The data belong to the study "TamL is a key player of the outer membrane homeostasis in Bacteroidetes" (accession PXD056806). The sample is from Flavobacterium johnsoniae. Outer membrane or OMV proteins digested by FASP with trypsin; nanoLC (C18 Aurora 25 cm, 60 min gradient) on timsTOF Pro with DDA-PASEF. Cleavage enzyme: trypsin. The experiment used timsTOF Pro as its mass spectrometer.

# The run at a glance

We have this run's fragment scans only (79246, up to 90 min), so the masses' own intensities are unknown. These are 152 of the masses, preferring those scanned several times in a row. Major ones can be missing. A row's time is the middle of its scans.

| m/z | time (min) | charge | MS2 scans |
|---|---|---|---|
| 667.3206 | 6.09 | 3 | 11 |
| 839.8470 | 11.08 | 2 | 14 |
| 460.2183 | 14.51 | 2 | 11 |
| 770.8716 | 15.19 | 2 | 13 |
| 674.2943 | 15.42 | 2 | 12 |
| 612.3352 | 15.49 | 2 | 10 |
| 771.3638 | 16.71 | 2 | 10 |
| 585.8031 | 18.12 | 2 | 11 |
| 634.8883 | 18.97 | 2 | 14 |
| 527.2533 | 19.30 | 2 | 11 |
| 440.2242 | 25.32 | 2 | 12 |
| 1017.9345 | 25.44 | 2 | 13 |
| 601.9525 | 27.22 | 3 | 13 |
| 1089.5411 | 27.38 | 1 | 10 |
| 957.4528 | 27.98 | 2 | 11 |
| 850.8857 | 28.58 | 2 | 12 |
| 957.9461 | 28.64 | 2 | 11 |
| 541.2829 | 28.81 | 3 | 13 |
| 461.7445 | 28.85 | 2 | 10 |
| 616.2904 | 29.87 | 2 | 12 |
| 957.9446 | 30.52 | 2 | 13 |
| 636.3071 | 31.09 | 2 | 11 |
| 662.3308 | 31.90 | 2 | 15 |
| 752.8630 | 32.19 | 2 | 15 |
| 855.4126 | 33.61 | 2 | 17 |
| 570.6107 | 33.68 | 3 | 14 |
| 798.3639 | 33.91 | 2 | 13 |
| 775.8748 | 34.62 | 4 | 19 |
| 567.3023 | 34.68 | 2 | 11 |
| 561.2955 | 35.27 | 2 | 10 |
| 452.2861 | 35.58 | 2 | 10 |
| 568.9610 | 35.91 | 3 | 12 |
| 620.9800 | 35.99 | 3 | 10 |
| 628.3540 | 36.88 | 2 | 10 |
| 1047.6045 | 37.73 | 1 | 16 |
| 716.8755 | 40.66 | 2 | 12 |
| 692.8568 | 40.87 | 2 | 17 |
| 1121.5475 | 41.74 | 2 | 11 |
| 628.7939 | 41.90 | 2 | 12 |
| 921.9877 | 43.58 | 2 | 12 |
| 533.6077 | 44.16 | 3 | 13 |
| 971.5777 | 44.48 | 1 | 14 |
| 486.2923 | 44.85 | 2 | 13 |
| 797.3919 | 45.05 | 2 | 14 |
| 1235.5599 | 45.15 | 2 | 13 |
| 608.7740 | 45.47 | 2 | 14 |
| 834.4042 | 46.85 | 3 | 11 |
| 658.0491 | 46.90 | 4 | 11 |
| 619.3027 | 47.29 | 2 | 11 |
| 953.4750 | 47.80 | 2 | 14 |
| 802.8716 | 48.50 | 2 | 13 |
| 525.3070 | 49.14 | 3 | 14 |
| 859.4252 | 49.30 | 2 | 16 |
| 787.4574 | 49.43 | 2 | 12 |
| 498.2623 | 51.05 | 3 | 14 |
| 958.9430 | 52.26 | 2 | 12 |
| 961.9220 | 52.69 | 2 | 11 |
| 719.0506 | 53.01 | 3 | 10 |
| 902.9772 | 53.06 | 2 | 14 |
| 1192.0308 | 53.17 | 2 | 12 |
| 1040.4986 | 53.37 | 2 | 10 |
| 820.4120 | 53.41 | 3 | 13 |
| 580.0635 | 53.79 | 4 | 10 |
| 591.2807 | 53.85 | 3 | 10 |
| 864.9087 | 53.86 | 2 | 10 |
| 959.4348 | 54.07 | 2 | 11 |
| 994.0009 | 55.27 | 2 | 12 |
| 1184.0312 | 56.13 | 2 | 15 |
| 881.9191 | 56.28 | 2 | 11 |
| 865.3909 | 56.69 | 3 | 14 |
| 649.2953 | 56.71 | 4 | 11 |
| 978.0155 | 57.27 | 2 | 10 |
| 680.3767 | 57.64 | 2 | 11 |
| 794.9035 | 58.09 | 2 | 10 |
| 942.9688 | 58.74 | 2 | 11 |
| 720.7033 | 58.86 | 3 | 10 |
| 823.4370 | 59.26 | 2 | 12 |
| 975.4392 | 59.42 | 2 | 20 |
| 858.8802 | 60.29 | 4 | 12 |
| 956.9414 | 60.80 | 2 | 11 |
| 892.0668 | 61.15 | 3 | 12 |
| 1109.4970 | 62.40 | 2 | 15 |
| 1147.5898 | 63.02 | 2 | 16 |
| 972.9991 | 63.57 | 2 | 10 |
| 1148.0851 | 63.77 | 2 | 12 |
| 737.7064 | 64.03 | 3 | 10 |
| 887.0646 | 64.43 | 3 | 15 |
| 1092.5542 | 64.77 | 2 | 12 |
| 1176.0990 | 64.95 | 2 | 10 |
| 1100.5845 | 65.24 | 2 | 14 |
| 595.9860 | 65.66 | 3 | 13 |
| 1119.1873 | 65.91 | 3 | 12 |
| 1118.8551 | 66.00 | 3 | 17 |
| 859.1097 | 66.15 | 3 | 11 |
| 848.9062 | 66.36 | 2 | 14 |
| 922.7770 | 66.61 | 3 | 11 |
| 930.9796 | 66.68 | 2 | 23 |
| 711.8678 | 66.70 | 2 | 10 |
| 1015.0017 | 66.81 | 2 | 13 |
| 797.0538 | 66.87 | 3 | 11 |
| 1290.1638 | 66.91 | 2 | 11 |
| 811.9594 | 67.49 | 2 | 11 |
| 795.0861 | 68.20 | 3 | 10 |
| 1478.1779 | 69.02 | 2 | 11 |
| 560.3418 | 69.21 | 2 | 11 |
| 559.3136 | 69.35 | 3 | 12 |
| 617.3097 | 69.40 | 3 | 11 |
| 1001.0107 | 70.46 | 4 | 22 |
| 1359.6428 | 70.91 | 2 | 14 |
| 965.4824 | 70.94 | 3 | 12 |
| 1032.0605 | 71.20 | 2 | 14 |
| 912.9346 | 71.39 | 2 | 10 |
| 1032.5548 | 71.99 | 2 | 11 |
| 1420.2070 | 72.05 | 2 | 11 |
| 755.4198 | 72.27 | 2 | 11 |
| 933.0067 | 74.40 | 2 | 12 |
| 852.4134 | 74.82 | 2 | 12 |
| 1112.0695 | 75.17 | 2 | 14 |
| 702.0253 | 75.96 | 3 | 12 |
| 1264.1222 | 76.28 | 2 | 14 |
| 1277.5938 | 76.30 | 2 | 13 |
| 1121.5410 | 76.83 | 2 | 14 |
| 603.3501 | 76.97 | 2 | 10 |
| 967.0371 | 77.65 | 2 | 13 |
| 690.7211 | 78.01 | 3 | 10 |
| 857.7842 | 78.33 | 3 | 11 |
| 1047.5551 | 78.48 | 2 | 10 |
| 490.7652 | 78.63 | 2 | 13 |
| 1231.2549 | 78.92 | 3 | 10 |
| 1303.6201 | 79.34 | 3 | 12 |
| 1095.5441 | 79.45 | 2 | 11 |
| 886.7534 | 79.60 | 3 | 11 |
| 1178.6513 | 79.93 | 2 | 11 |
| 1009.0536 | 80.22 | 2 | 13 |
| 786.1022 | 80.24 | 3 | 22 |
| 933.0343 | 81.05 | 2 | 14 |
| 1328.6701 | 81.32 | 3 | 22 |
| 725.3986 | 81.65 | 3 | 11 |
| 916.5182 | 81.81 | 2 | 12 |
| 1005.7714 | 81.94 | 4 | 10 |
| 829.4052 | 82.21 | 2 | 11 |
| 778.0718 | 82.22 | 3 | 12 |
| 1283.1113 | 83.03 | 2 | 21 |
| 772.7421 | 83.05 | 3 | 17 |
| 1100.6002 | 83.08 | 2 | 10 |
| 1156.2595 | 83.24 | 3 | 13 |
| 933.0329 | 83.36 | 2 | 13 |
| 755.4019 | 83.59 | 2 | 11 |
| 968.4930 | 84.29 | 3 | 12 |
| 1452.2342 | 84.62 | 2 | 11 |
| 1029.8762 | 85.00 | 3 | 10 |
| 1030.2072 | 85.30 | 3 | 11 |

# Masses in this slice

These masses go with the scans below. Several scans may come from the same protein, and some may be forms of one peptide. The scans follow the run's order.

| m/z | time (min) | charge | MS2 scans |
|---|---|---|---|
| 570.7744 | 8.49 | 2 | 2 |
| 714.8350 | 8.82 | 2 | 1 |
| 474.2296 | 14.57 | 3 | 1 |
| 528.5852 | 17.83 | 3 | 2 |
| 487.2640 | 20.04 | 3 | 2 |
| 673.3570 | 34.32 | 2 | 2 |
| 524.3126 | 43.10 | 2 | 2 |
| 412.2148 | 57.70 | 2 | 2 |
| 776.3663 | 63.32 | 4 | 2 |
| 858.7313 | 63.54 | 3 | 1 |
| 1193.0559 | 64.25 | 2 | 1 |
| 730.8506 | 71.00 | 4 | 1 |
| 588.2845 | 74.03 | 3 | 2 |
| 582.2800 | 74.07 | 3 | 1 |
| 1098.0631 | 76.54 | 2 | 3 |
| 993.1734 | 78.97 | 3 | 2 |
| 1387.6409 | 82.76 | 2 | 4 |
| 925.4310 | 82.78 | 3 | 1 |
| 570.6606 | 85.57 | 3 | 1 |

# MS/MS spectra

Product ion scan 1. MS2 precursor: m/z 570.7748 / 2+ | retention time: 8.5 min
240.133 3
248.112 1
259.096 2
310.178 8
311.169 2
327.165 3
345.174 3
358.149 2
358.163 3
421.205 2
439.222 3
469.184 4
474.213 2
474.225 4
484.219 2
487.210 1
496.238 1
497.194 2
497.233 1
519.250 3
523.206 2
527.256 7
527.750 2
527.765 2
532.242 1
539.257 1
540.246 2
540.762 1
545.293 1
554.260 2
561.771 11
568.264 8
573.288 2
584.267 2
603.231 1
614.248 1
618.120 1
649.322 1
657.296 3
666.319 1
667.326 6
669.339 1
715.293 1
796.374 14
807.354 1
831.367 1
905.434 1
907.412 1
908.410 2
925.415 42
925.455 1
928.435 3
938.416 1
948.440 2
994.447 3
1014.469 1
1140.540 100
Proposed sequence: SKEEVEEYK (firm)
From: Pyruvate dehydrogenase E1 component subunit alpha (pdhA, A0A1M5GET3)
Fragment assignments: 310.18 -> y2 | 439.22 -> y3 | 568.26 -> y4 | 667.33 -> y5 | 796.37 -> y6 | 925.42 -> y7 | 527.26 -> y8 2+ | 345.17 -> b3 | 474.23 -> b4 | 573.29 -> b5 | 831.37 -> b7 | 994.45 -> b8 | 421.21 -> y3-H2O | 649.32 -> y5-H2O | 907.41 -> y7-H2O | 327.17 -> b3-H2O | 545.29 -> a5 | 561.77 -> prec-H2O 2+ | 1140.54 -> prec | 358.16 -> internal-EEV

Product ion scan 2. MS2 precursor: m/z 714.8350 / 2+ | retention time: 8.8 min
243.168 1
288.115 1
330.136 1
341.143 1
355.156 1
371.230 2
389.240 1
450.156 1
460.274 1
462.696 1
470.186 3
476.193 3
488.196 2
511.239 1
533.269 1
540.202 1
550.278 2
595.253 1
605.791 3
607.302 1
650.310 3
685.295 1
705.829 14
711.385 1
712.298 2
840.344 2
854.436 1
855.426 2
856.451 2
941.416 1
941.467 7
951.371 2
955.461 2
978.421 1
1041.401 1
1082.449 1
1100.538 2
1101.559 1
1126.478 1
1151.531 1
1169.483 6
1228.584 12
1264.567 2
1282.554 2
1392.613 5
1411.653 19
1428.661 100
Proposed sequence: EAEGTSHQEAELK (firm)
From: Acyl-CoA dehydrogenase domain protein (Fjoh_4756, A5FAM0)
Fragment assignments: 389.24 -> y3 | 460.27 -> y4 | 854.44 -> y7 | 941.47 -> y8 | 550.28 -> y10 2+ | 1228.58 -> y11 | 650.31 -> y12 2+ | 488.20 -> b5 | 712.30 -> b7 | 840.34 -> b8 | 1169.48 -> b11 | 1282.55 -> b12 | 243.17 -> y2-NH3 | 371.23 -> y3-H2O | 605.79 -> y11-H2O 2+ | 470.19 -> b5-H2O | 951.37 -> b9-H2O | 476.19 -> b9-H2O 2+ | 1264.57 -> b12-H2O | 705.83 -> prec-H2O 2+ | 1428.66 -> prec

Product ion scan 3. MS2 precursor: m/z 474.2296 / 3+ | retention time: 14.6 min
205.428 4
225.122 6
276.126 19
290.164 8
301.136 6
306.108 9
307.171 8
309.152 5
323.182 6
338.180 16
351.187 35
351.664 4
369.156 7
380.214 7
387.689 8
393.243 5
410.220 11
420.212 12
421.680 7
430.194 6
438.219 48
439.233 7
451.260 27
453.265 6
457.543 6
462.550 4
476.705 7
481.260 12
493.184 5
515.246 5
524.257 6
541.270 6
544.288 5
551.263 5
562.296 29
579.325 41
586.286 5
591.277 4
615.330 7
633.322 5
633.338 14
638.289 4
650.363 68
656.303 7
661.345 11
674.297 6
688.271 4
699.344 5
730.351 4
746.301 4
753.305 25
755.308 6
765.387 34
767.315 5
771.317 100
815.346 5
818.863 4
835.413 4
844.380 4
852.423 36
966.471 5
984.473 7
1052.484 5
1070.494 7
Proposed sequence: RGHSMSDAQLYR (firm)
From: Pyruvate dehydrogenase E1 component subunit alpha (pdhA, A0A1M5GET3)
Fragment assignments: 338.18 -> y2 | 451.26 -> y3 | 579.33 -> y4 | 290.16 -> y4 2+ | 650.36 -> y5 | 765.39 -> y6 | 852.42 -> y7 | 1070.49 -> y9 | 351.19 -> b3 | 438.22 -> b4 | 656.30 -> b6 | 771.32 -> b7 | 421.68 -> b8 2+ | 562.30 -> y4-NH3 | 633.34 -> y5-NH3 | 1052.48 -> y9-H2O | 420.21 -> b4-H2O | 276.13 -> b5-H2O 2+ | 638.29 -> b6-H2O | 753.31 -> b7-H2O | 476.71 -> b9-H2O 2+ | 306.11 -> internal-SMS

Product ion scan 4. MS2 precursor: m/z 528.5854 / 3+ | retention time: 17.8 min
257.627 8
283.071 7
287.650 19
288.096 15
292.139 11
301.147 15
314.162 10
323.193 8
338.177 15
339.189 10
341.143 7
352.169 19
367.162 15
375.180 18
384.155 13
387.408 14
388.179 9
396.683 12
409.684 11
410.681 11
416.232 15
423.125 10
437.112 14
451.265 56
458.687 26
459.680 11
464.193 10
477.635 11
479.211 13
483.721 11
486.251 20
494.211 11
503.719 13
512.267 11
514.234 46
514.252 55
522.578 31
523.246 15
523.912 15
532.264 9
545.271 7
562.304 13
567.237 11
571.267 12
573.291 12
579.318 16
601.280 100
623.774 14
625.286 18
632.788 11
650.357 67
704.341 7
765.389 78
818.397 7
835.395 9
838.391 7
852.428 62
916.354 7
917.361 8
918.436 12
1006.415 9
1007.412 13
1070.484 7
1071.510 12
Against scan 3, the neutral mass is about 163.07 Da heavier. Shared peaks include that scan's y2, y3, y4, y5, y6, y7 and y9. Shifted by that mass: scan 3's b3 to 514.25 (b4 here), b4 to 601.28 (b5 here).
Proposed sequence: YRGHSMSDAQLYR (firm)
From: Pyruvate dehydrogenase E1 component subunit alpha (pdhA, A0A1M5GET3)
Fragment assignments: 338.18 -> y2 | 451.27 -> y3 | 579.32 -> y4 | 650.36 -> y5 | 765.39 -> y6 | 852.43 -> y7 | 1070.48 -> y9 | 632.79 -> y11 2+ | 514.25 -> b4 | 257.63 -> b4 2+ | 601.28 -> b5 | 301.15 -> b5 2+ | 567.24 -> b10 2+ | 623.77 -> b11 2+ | 562.30 -> y4-NH3 | 835.40 -> y7-NH3 | 483.72 -> y8-NH3 2+ | 292.14 -> b5-H2O 2+ | 916.35 -> b8-H2O | 917.36 -> b8-NH3 | 458.69 -> b8-H2O 2+ | 494.21 -> b9-H2O 2+ | 486.25 -> a4 | 522.58 -> prec-H2O 3+

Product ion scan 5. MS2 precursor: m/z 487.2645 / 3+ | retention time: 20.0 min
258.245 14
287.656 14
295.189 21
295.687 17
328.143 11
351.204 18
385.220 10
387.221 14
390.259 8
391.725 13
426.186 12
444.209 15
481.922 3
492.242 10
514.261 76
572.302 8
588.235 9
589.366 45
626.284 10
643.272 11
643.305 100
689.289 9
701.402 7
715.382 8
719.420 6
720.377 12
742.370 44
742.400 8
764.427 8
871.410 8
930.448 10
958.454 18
Proposed sequence: RIDEEVESINKK (firm)
From: AMP-dependent synthetase and ligase (Fjoh_4728, A5FAN8)
Fragment assignments: 589.37 -> y5 | 295.19 -> y5 2+ | 385.22 -> b3 | 514.26 -> b4 | 643.31 -> b5 | 742.37 -> b6 | 871.41 -> b7 | 958.45 -> b8 | 626.28 -> b5-NH3 | 930.45 -> a8 | 444.21 -> internal-ESIN

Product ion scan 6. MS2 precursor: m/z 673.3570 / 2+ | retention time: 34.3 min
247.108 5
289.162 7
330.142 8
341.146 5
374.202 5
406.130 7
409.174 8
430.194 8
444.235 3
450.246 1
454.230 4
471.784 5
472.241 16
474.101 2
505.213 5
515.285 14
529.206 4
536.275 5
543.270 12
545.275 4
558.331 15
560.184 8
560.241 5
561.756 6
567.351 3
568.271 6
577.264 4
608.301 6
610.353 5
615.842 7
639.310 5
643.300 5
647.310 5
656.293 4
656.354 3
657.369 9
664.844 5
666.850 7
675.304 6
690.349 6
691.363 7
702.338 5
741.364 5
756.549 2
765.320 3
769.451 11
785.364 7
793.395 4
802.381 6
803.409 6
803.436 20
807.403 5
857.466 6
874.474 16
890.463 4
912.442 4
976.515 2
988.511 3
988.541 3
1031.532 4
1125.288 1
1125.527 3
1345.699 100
Proposed sequence: DDKIALISSNNR (firm)
From: AMP-dependent synthetase and ligase (Fjoh_4728, A5FAN8)
Fragment assignments: 289.16 -> y2 | 577.26 -> y5 | 690.35 -> y6 | 803.44 -> y7 | 874.47 -> y8 | 558.33 -> y10 2+ | 615.84 -> y11 2+ | 472.24 -> b4 | 543.27 -> b5 | 656.35 -> b6 | 769.45 -> b7 | 560.24 -> y5-NH3 | 341.15 -> b3-H2O | 454.23 -> b4-H2O | 515.29 -> a5 | 664.84 -> prec-NH3 2+ | 1345.70 -> prec

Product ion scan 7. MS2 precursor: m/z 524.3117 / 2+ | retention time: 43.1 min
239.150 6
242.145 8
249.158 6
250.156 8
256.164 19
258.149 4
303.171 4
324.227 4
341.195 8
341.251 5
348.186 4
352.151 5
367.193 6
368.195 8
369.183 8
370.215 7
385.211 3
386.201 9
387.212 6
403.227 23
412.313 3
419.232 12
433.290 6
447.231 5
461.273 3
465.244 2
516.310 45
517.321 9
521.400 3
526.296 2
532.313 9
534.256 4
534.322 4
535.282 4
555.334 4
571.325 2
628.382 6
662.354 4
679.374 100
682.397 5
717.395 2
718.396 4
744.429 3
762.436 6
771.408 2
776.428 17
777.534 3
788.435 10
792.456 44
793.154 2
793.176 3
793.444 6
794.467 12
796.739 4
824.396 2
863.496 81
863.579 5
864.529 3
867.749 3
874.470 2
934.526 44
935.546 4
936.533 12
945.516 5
Proposed sequence: LAALYIQQK (firm)
From: Pyruvate dehydrogenase E1 component subunit alpha (pdhA, A0A1M5GET3)
Fragment assignments: 403.23 -> y3 | 516.31 -> y4 | 679.37 -> y5 | 792.46 -> y6 | 863.50 -> y7 | 934.53 -> y8 | 256.16 -> b3 | 532.31 -> b5 | 386.20 -> y3-NH3 | 461.27 -> internal-ALYI

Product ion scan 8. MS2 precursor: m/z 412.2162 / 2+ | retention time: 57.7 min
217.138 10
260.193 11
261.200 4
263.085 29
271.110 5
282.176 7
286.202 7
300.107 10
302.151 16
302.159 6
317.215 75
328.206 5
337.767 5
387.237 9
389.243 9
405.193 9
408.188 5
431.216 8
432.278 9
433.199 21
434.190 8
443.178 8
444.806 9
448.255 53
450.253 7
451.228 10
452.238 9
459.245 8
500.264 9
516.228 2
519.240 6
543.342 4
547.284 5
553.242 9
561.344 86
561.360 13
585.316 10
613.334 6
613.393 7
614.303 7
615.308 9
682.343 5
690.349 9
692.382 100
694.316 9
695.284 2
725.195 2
Proposed sequence: MMLMGLK (firm)
From: Acyl-CoA dehydrogenase domain protein (Fjoh_4756, A5FAM0)
Fragment assignments: 260.19 -> y2 | 317.22 -> y3 | 448.26 -> y4 | 561.34 -> y5 | 692.38 -> y6 | 263.09 -> b2 | 302.15 -> internal-LMG

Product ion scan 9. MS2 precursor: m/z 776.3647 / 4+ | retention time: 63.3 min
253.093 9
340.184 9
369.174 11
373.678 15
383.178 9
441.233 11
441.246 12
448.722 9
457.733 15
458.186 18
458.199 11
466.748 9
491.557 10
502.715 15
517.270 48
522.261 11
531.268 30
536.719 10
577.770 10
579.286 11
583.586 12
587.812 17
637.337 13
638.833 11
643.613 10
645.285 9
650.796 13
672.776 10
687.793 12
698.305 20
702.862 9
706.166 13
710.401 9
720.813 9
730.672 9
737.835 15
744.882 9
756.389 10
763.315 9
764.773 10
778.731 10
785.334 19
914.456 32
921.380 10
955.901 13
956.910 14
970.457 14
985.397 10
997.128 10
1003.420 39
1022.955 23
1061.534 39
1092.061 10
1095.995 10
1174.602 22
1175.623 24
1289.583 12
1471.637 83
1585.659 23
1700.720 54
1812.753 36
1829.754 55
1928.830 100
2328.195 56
Proposed sequence: IGDDKNITGFIVENDPSNGISMNEEEHK (good)
From: Acyl-CoA dehydrogenase domain protein (Fjoh_4756, A5FAM0)
Fragment assignments: 785.33 -> y6 | 1003.42 -> y8 | 687.79 -> y12 2+ | 1471.64 -> y13 | 1700.72 -> y15 | 1829.75 -> y16 | 1928.83 -> y17 | 643.61 -> y17 3+ | 997.13 -> y27 3+ | 756.39 -> b7 | 914.46 -> b9 | 457.73 -> b9 2+ | 1061.53 -> b10 | 531.27 -> b10 2+ | 1174.60 -> b11 | 587.81 -> b11 2+ | 637.34 -> b12 2+ | 985.40 -> y8-H2O | 1812.75 -> y16-NH3 | 955.90 -> y17-H2O 2+ | 448.72 -> b9-H2O 2+ | 522.26 -> b10-H2O 2+ | 579.29 -> b11-NH3 2+ | 458.19 -> internal-VEND

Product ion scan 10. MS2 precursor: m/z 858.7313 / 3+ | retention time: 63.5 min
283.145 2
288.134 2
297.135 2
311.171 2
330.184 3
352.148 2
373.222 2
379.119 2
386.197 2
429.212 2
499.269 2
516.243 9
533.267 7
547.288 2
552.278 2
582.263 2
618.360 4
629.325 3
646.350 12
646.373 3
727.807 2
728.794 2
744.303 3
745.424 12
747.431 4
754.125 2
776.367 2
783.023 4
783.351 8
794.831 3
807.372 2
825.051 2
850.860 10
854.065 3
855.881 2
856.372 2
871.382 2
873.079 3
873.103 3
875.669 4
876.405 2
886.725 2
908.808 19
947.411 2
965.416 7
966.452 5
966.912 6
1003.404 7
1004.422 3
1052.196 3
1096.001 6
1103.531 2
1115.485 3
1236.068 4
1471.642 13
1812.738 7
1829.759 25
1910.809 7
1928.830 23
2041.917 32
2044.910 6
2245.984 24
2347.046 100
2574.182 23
Compared with scan 9, the neutral mass is about 528.26 Da lighter. Recurring here: that scan's y8, y13, y16 and y17. Shifted by that mass: that scan's b9 to 386.20 (b4 here), b10 to 533.27 (b5 here), b11 to 646.35 (b6 here).
Proposed sequence: NITGFIVENDPSNGISMNEEEHK (good)
From: Acyl-CoA dehydrogenase domain protein (Fjoh_4756, A5FAM0)
Fragment assignments: 1003.40 -> y8 | 1471.64 -> y13 | 850.86 -> y15 2+ | 1829.76 -> y16 | 1928.83 -> y17 | 2041.92 -> y18 | 2245.98 -> y20 | 2347.05 -> y21 | 783.02 -> y21 3+ | 386.20 -> b4 | 533.27 -> b5 | 646.35 -> b6 | 745.42 -> b7 | 1103.53 -> b10 | 727.81 -> y13-NH3 2+ | 1812.74 -> y16-NH3 | 1910.81 -> y17-H2O | 311.17 -> b3-H2O | 516.24 -> b5-NH3 | 629.33 -> b6-NH3 | 618.36 -> a6 | 2574.18 -> prec | 783.35 -> y21 3+ isotope

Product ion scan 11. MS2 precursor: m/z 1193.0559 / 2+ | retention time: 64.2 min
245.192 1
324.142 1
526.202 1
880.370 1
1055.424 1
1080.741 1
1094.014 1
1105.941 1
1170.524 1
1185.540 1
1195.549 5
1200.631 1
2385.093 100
Proposed sequence: HWSDLLLAGEDESNQSEVEAR (tentative)
From: AMP-dependent synthetase and ligase (Fjoh_4728, A5FAN8), if the peptide is right
Fragment assignments: 324.14 -> b2 | 526.20 -> b4 | 2385.09 -> prec

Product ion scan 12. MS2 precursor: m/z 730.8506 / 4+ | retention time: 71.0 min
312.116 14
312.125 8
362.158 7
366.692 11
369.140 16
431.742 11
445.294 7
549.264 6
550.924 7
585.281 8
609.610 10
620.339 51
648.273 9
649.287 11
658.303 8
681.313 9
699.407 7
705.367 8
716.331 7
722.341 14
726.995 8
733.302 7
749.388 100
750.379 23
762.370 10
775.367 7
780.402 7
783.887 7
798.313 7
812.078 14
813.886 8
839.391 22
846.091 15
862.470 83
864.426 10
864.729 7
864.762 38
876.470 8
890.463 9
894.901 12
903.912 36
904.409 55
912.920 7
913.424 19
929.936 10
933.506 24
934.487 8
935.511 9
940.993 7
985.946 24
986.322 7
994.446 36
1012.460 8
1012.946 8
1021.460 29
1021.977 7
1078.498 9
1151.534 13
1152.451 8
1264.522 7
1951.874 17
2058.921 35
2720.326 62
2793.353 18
Proposed sequence: EAEGTSHQEAELKGVEEYAIEC[+57.0215]SILK (good)
From: Acyl-CoA dehydrogenase domain protein (Fjoh_4756, A5FAM0)
Fragment assignments: 620.34 -> y5 | 749.39 -> y6 | 862.47 -> y7 | 431.74 -> y7 2+ | 933.51 -> y8 | 876.47 -> y15 2+ | 940.99 -> y16 2+ | 864.43 -> y23 3+ | 2720.33 -> y24 | 783.89 -> b15 2+ | 912.92 -> b17 2+ | 994.45 -> b18 2+ | 2058.92 -> b19 | 312.12 -> b3-H2O | 369.14 -> b4-H2O | 1152.45 -> b11-NH3 | 1264.52 -> b12-H2O | 775.37 -> b15-NH3 2+ | 839.39 -> b16-H2O 2+ | 903.91 -> b17-H2O 2+ | 904.41 -> b17-NH3 2+ | 985.95 -> b18-NH3 2+ | 1021.46 -> b19-NH3 2+

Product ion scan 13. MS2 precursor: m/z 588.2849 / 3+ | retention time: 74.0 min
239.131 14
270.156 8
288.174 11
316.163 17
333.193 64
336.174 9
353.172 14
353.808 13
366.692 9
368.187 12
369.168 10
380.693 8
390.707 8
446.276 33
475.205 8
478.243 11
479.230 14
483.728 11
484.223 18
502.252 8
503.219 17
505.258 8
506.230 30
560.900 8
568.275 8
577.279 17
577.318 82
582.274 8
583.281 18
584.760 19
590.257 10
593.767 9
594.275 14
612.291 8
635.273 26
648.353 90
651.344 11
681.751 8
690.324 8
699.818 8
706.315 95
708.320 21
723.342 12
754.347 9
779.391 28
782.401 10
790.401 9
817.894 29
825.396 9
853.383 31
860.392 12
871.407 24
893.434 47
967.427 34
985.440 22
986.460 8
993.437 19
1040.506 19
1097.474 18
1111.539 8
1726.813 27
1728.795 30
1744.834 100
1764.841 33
Proposed sequence: QGSLHEAFNMAMLWK (firm)
From: Pyruvate dehydrogenase E1 component subunit alpha (pdhA, A0A1M5GET3)
Fragment assignments: 333.19 -> y2 | 446.28 -> y3 | 577.32 -> y4 | 648.35 -> y5 | 779.39 -> y6 | 893.43 -> y7 | 1040.51 -> y8 | 1111.54 -> y9 | 817.89 -> y14 2+ | 723.34 -> b7 | 593.77 -> b11 2+ | 316.16 -> y2-NH3 | 612.29 -> y10-NH3 2+ | 368.19 -> b4-H2O | 505.26 -> b5-H2O | 506.23 -> b5-NH3 | 635.27 -> b6-NH3 | 706.32 -> b7-NH3 | 353.17 -> b7-H2O 2+ | 853.38 -> b8-NH3 | 967.43 -> b9-NH3 | 483.73 -> b9-H2O 2+ | 484.22 -> b9-NH3 2+ | 1097.47 -> b10-H2O | 584.76 -> b11-H2O 2+ | 582.27 -> prec-H2O 3+ | 502.25 -> internal-AMLW

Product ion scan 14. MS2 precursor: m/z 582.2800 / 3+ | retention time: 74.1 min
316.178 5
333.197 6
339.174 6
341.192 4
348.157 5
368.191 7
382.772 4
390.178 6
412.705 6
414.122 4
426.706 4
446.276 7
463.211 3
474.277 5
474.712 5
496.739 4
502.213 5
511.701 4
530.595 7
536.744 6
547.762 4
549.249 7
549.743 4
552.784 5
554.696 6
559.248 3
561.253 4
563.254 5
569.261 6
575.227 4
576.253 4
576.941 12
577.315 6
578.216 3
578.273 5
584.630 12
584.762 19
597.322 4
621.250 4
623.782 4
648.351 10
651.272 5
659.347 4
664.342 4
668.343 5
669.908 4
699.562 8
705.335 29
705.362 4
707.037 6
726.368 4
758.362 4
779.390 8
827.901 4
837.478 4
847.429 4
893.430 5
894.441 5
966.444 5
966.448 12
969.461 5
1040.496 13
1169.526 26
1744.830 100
Proposed sequence: QGS[-18.0106]LHEAFNMAMLWK (tentative) / QGSLHE[-18.0106]AFNMAMLWK (tentative)
The doubt is over which residue is modified.
From: Pyruvate dehydrogenase E1 component subunit alpha (pdhA, A0A1M5GET3)
Fragment assignments (best match): 333.20 -> y2 | 446.28 -> y3 | 577.32 -> y4 | 648.35 -> y5 | 779.39 -> y6 | 893.43 -> y7 | 1040.50 -> y8 | 368.19 -> b4 | 705.34 -> b7 | 426.71 -> b8 2+ | 966.44 -> b9 | 549.25 -> b10 2+ | 584.76 -> b11 2+ | 547.76 -> y9-NH3 2+ | 474.71 -> b9-H2O 2+ | 576.25 -> b11-NH3 2+ | 1744.83 -> prec | 348.16 -> internal-EAF | 894.44 -> y7 isotope

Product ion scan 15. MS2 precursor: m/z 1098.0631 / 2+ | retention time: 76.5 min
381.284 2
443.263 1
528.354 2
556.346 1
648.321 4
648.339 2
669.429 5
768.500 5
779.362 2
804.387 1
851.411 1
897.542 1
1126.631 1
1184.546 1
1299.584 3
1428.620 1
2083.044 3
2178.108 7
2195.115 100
Proposed sequence: LPVVFIVENNGYAMGTSVER (good)
From: Pyruvate dehydrogenase E1 component subunit alpha (pdhA, A0A1M5GET3)
Fragment assignments: 648.34 -> y6 | 779.36 -> y7 | 1184.55 -> y11 | 556.35 -> b5 | 669.43 -> b6 | 768.50 -> b7 | 897.54 -> b8 | 528.35 -> a5 | 2195.12 -> prec

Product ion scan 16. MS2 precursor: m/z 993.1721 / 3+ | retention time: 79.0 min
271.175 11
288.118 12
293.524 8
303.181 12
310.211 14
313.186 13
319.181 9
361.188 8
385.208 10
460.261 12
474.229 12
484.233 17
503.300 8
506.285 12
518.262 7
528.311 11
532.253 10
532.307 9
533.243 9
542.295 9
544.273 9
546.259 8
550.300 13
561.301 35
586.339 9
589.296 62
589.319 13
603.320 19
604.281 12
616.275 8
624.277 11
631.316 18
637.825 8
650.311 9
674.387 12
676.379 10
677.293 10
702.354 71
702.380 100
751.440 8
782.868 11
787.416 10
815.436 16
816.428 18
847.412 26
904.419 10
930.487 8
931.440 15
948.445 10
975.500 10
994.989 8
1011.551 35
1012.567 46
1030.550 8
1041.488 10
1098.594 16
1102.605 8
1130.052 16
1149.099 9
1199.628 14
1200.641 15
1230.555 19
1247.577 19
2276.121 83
Proposed sequence: VFAAAEIPVMEGYGLTETSPVIAVNDQR (good)
From: AMP-dependent synthetase and ligase (Fjoh_4728, A5FAN8)
Fragment assignments: 303.18 -> y2 | 532.25 -> y4 | 631.32 -> y5 | 702.35 -> y6 | 815.44 -> y7 | 1011.55 -> y9 | 506.29 -> y9 2+ | 1098.59 -> y10 | 1199.63 -> y11 | 460.26 -> b5 | 589.30 -> b6 | 702.38 -> b7 | 2276.12 -> b22 | 1130.05 -> y21-NH3 2+ | 561.30 -> a6 | 674.39 -> a7 | 310.21 -> internal-IPV | 361.19 -> internal-FAAA | 385.21 -> internal-AAEI | 677.29 -> internal-PVMEGY | 1200.64 -> y11 isotope

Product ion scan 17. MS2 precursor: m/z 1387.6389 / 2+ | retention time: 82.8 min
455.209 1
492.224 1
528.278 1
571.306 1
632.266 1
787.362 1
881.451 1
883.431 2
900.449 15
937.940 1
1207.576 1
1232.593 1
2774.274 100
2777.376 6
Proposed sequence: VQEELMGIPSFDTPDFSELFSEEK (tentative)
From: Acyl-CoA dehydrogenase domain protein (Fjoh_4756, A5FAM0), if the peptide is right
Fragment assignments: 492.22 -> y4 | 787.36 -> b7 | 900.45 -> b8 | 883.43 -> b8-NH3 | 2774.27 -> prec

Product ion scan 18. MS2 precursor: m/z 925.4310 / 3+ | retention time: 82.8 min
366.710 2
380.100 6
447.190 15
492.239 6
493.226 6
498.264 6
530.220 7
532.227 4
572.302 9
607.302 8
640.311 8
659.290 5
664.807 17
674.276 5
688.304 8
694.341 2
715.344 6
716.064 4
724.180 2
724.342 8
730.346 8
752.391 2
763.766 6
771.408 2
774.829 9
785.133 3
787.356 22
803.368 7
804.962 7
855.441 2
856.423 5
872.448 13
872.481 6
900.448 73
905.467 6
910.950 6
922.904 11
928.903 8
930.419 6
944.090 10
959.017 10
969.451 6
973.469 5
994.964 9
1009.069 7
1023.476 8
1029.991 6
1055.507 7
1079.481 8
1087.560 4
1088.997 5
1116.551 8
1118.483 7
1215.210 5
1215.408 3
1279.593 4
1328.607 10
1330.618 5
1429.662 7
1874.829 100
Proposed sequence: VQEELMGIPSFDTPDFSELFSEEK (tentative)
From: Acyl-CoA dehydrogenase domain protein (Fjoh_4756, A5FAM0), if the peptide is right
Fragment assignments: 492.24 -> y4 | 752.39 -> y6 | 1874.83 -> y16 | 730.35 -> b6 | 787.36 -> b7 | 900.45 -> b8 | 928.90 -> y16-H2O 2+ | 1079.48 -> y19-H2O 2+ | 1328.61 -> b12-H2O | 1429.66 -> b13-H2O | 447.19 -> internal-PSFD

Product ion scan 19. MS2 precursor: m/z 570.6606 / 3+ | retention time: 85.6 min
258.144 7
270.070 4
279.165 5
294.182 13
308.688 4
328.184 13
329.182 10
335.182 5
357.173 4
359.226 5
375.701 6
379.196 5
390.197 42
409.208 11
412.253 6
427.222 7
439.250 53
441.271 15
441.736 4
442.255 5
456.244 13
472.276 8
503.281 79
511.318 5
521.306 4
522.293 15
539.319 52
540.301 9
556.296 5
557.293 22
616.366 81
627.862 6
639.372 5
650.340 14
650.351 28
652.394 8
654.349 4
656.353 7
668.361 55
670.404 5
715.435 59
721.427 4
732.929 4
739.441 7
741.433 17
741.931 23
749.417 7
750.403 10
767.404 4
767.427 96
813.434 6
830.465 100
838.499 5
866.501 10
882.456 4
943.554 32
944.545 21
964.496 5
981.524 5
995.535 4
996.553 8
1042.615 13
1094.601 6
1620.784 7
Proposed sequence: IDPITQVLDVILDQK (firm)
From: Pyruvate dehydrogenase E1 component subunit alpha (pdhA, A0A1M5GET3)
Fragment assignments: 390.20 -> y3 | 503.28 -> y4 | 616.37 -> y5 | 308.69 -> y5 2+ | 715.44 -> y6 | 830.47 -> y7 | 943.55 -> y8 | 472.28 -> y8 2+ | 1042.62 -> y9 | 741.43 -> y13 2+ | 439.25 -> b4 | 540.30 -> b5 | 668.36 -> b6 | 767.43 -> b7 | 995.54 -> b9 | 1094.60 -> b10 | 258.14 -> y2-NH3 | 813.43 -> y7-NH3 | 732.93 -> y13-NH3 2+ | 522.29 -> b5-H2O | 650.35 -> b6-H2O | 749.42 -> b7-H2O | 750.40 -> b7-NH3 | 328.18 -> internal-VLD | 329.18 -> internal-TQV | 441.27 -> internal-LDVI | 456.24 -> internal-QVLD | 539.32 -> internal-PITQV | 741.93 -> y13 2+ isotope

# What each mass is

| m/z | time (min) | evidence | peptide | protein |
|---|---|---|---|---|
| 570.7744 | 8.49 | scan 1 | SKEEVEEYK | pdhA |
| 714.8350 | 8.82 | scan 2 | EAEGTSHQEAELK | Acyl-CoA dehydrogenase domain protein (A5FAM0) |
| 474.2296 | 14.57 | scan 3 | RGHSMSDAQLYR | pdhA |
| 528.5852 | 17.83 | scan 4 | YRGHSMSDAQLYR | pdhA |
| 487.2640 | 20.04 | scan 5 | RIDEEVESINKK | AMP-dependent synthetase and ligase (A5FAN8) |
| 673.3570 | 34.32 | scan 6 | DDKIALISSNNR | AMP-dependent synthetase and ligase (A5FAN8) |
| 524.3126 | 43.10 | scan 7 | LAALYIQQK | pdhA |
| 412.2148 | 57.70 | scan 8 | MMLMGLK | Acyl-CoA dehydrogenase domain protein (A5FAM0) |
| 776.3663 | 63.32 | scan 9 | IGDDKNITGFIVENDPSNGISMNEEEHK | Acyl-CoA dehydrogenase domain protein (A5FAM0) |
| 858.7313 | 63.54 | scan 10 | NITGFIVENDPSNGISMNEEEHK | Acyl-CoA dehydrogenase domain protein (A5FAM0) |
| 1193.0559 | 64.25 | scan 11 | HWSDLLLAGEDESNQSEVEAR (uncertain) | AMP-dependent synthetase and ligase (A5FAN8), if the peptide is right |
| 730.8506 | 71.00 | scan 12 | EAEGTSHQEAELKGVEEYAIEC[+57.0215]SILK | Acyl-CoA dehydrogenase domain protein (A5FAM0) |
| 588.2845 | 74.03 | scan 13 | QGSLHEAFNMAMLWK | pdhA |
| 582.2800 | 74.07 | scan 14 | QGS[-18.0106]LHEAFNMAMLWK (site uncertain) | pdhA |
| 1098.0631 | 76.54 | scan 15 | LPVVFIVENNGYAMGTSVER | pdhA |
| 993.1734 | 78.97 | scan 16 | VFAAAEIPVMEGYGLTETSPVIAVNDQR | AMP-dependent synthetase and ligase (A5FAN8) |
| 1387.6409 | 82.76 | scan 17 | VQEELMGIPSFDTPDFSELFSEEK (uncertain) | Acyl-CoA dehydrogenase domain protein (A5FAM0), if the peptide is right |
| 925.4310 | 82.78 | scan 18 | VQEELMGIPSFDTPDFSELFSEEK (uncertain) | Acyl-CoA dehydrogenase domain protein (A5FAM0), if the peptide is right |
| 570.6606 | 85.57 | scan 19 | IDPITQVLDVILDQK | pdhA |

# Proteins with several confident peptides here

- Scans 1, 3, 4, 7, 13, 14, 15 and 19: 7 peptides of Pyruvate dehydrogenase E1 component subunit alpha (pdhA, A0A1M5GET3). These scans cover residues 26-34, 152-186, 242-263 and 265-279 of its 332 residues.
- Scans 2, 8, 9, 10 and 12: 5 peptides of Acyl-CoA dehydrogenase domain protein (Fjoh_4756, A5FAM0). These scans cover residues 201-228, 341-366 and 565-571 of its 601 residues. Scans 17 and 18 may belong here too.
- Scans 5, 6 and 16: 3 peptides of AMP-dependent synthetase and ligase (Fjoh_4728, A5FAN8). These scans cover residues 59-70, 353-380 and 531-542 of its 592 residues. Scan 11 may belong here too.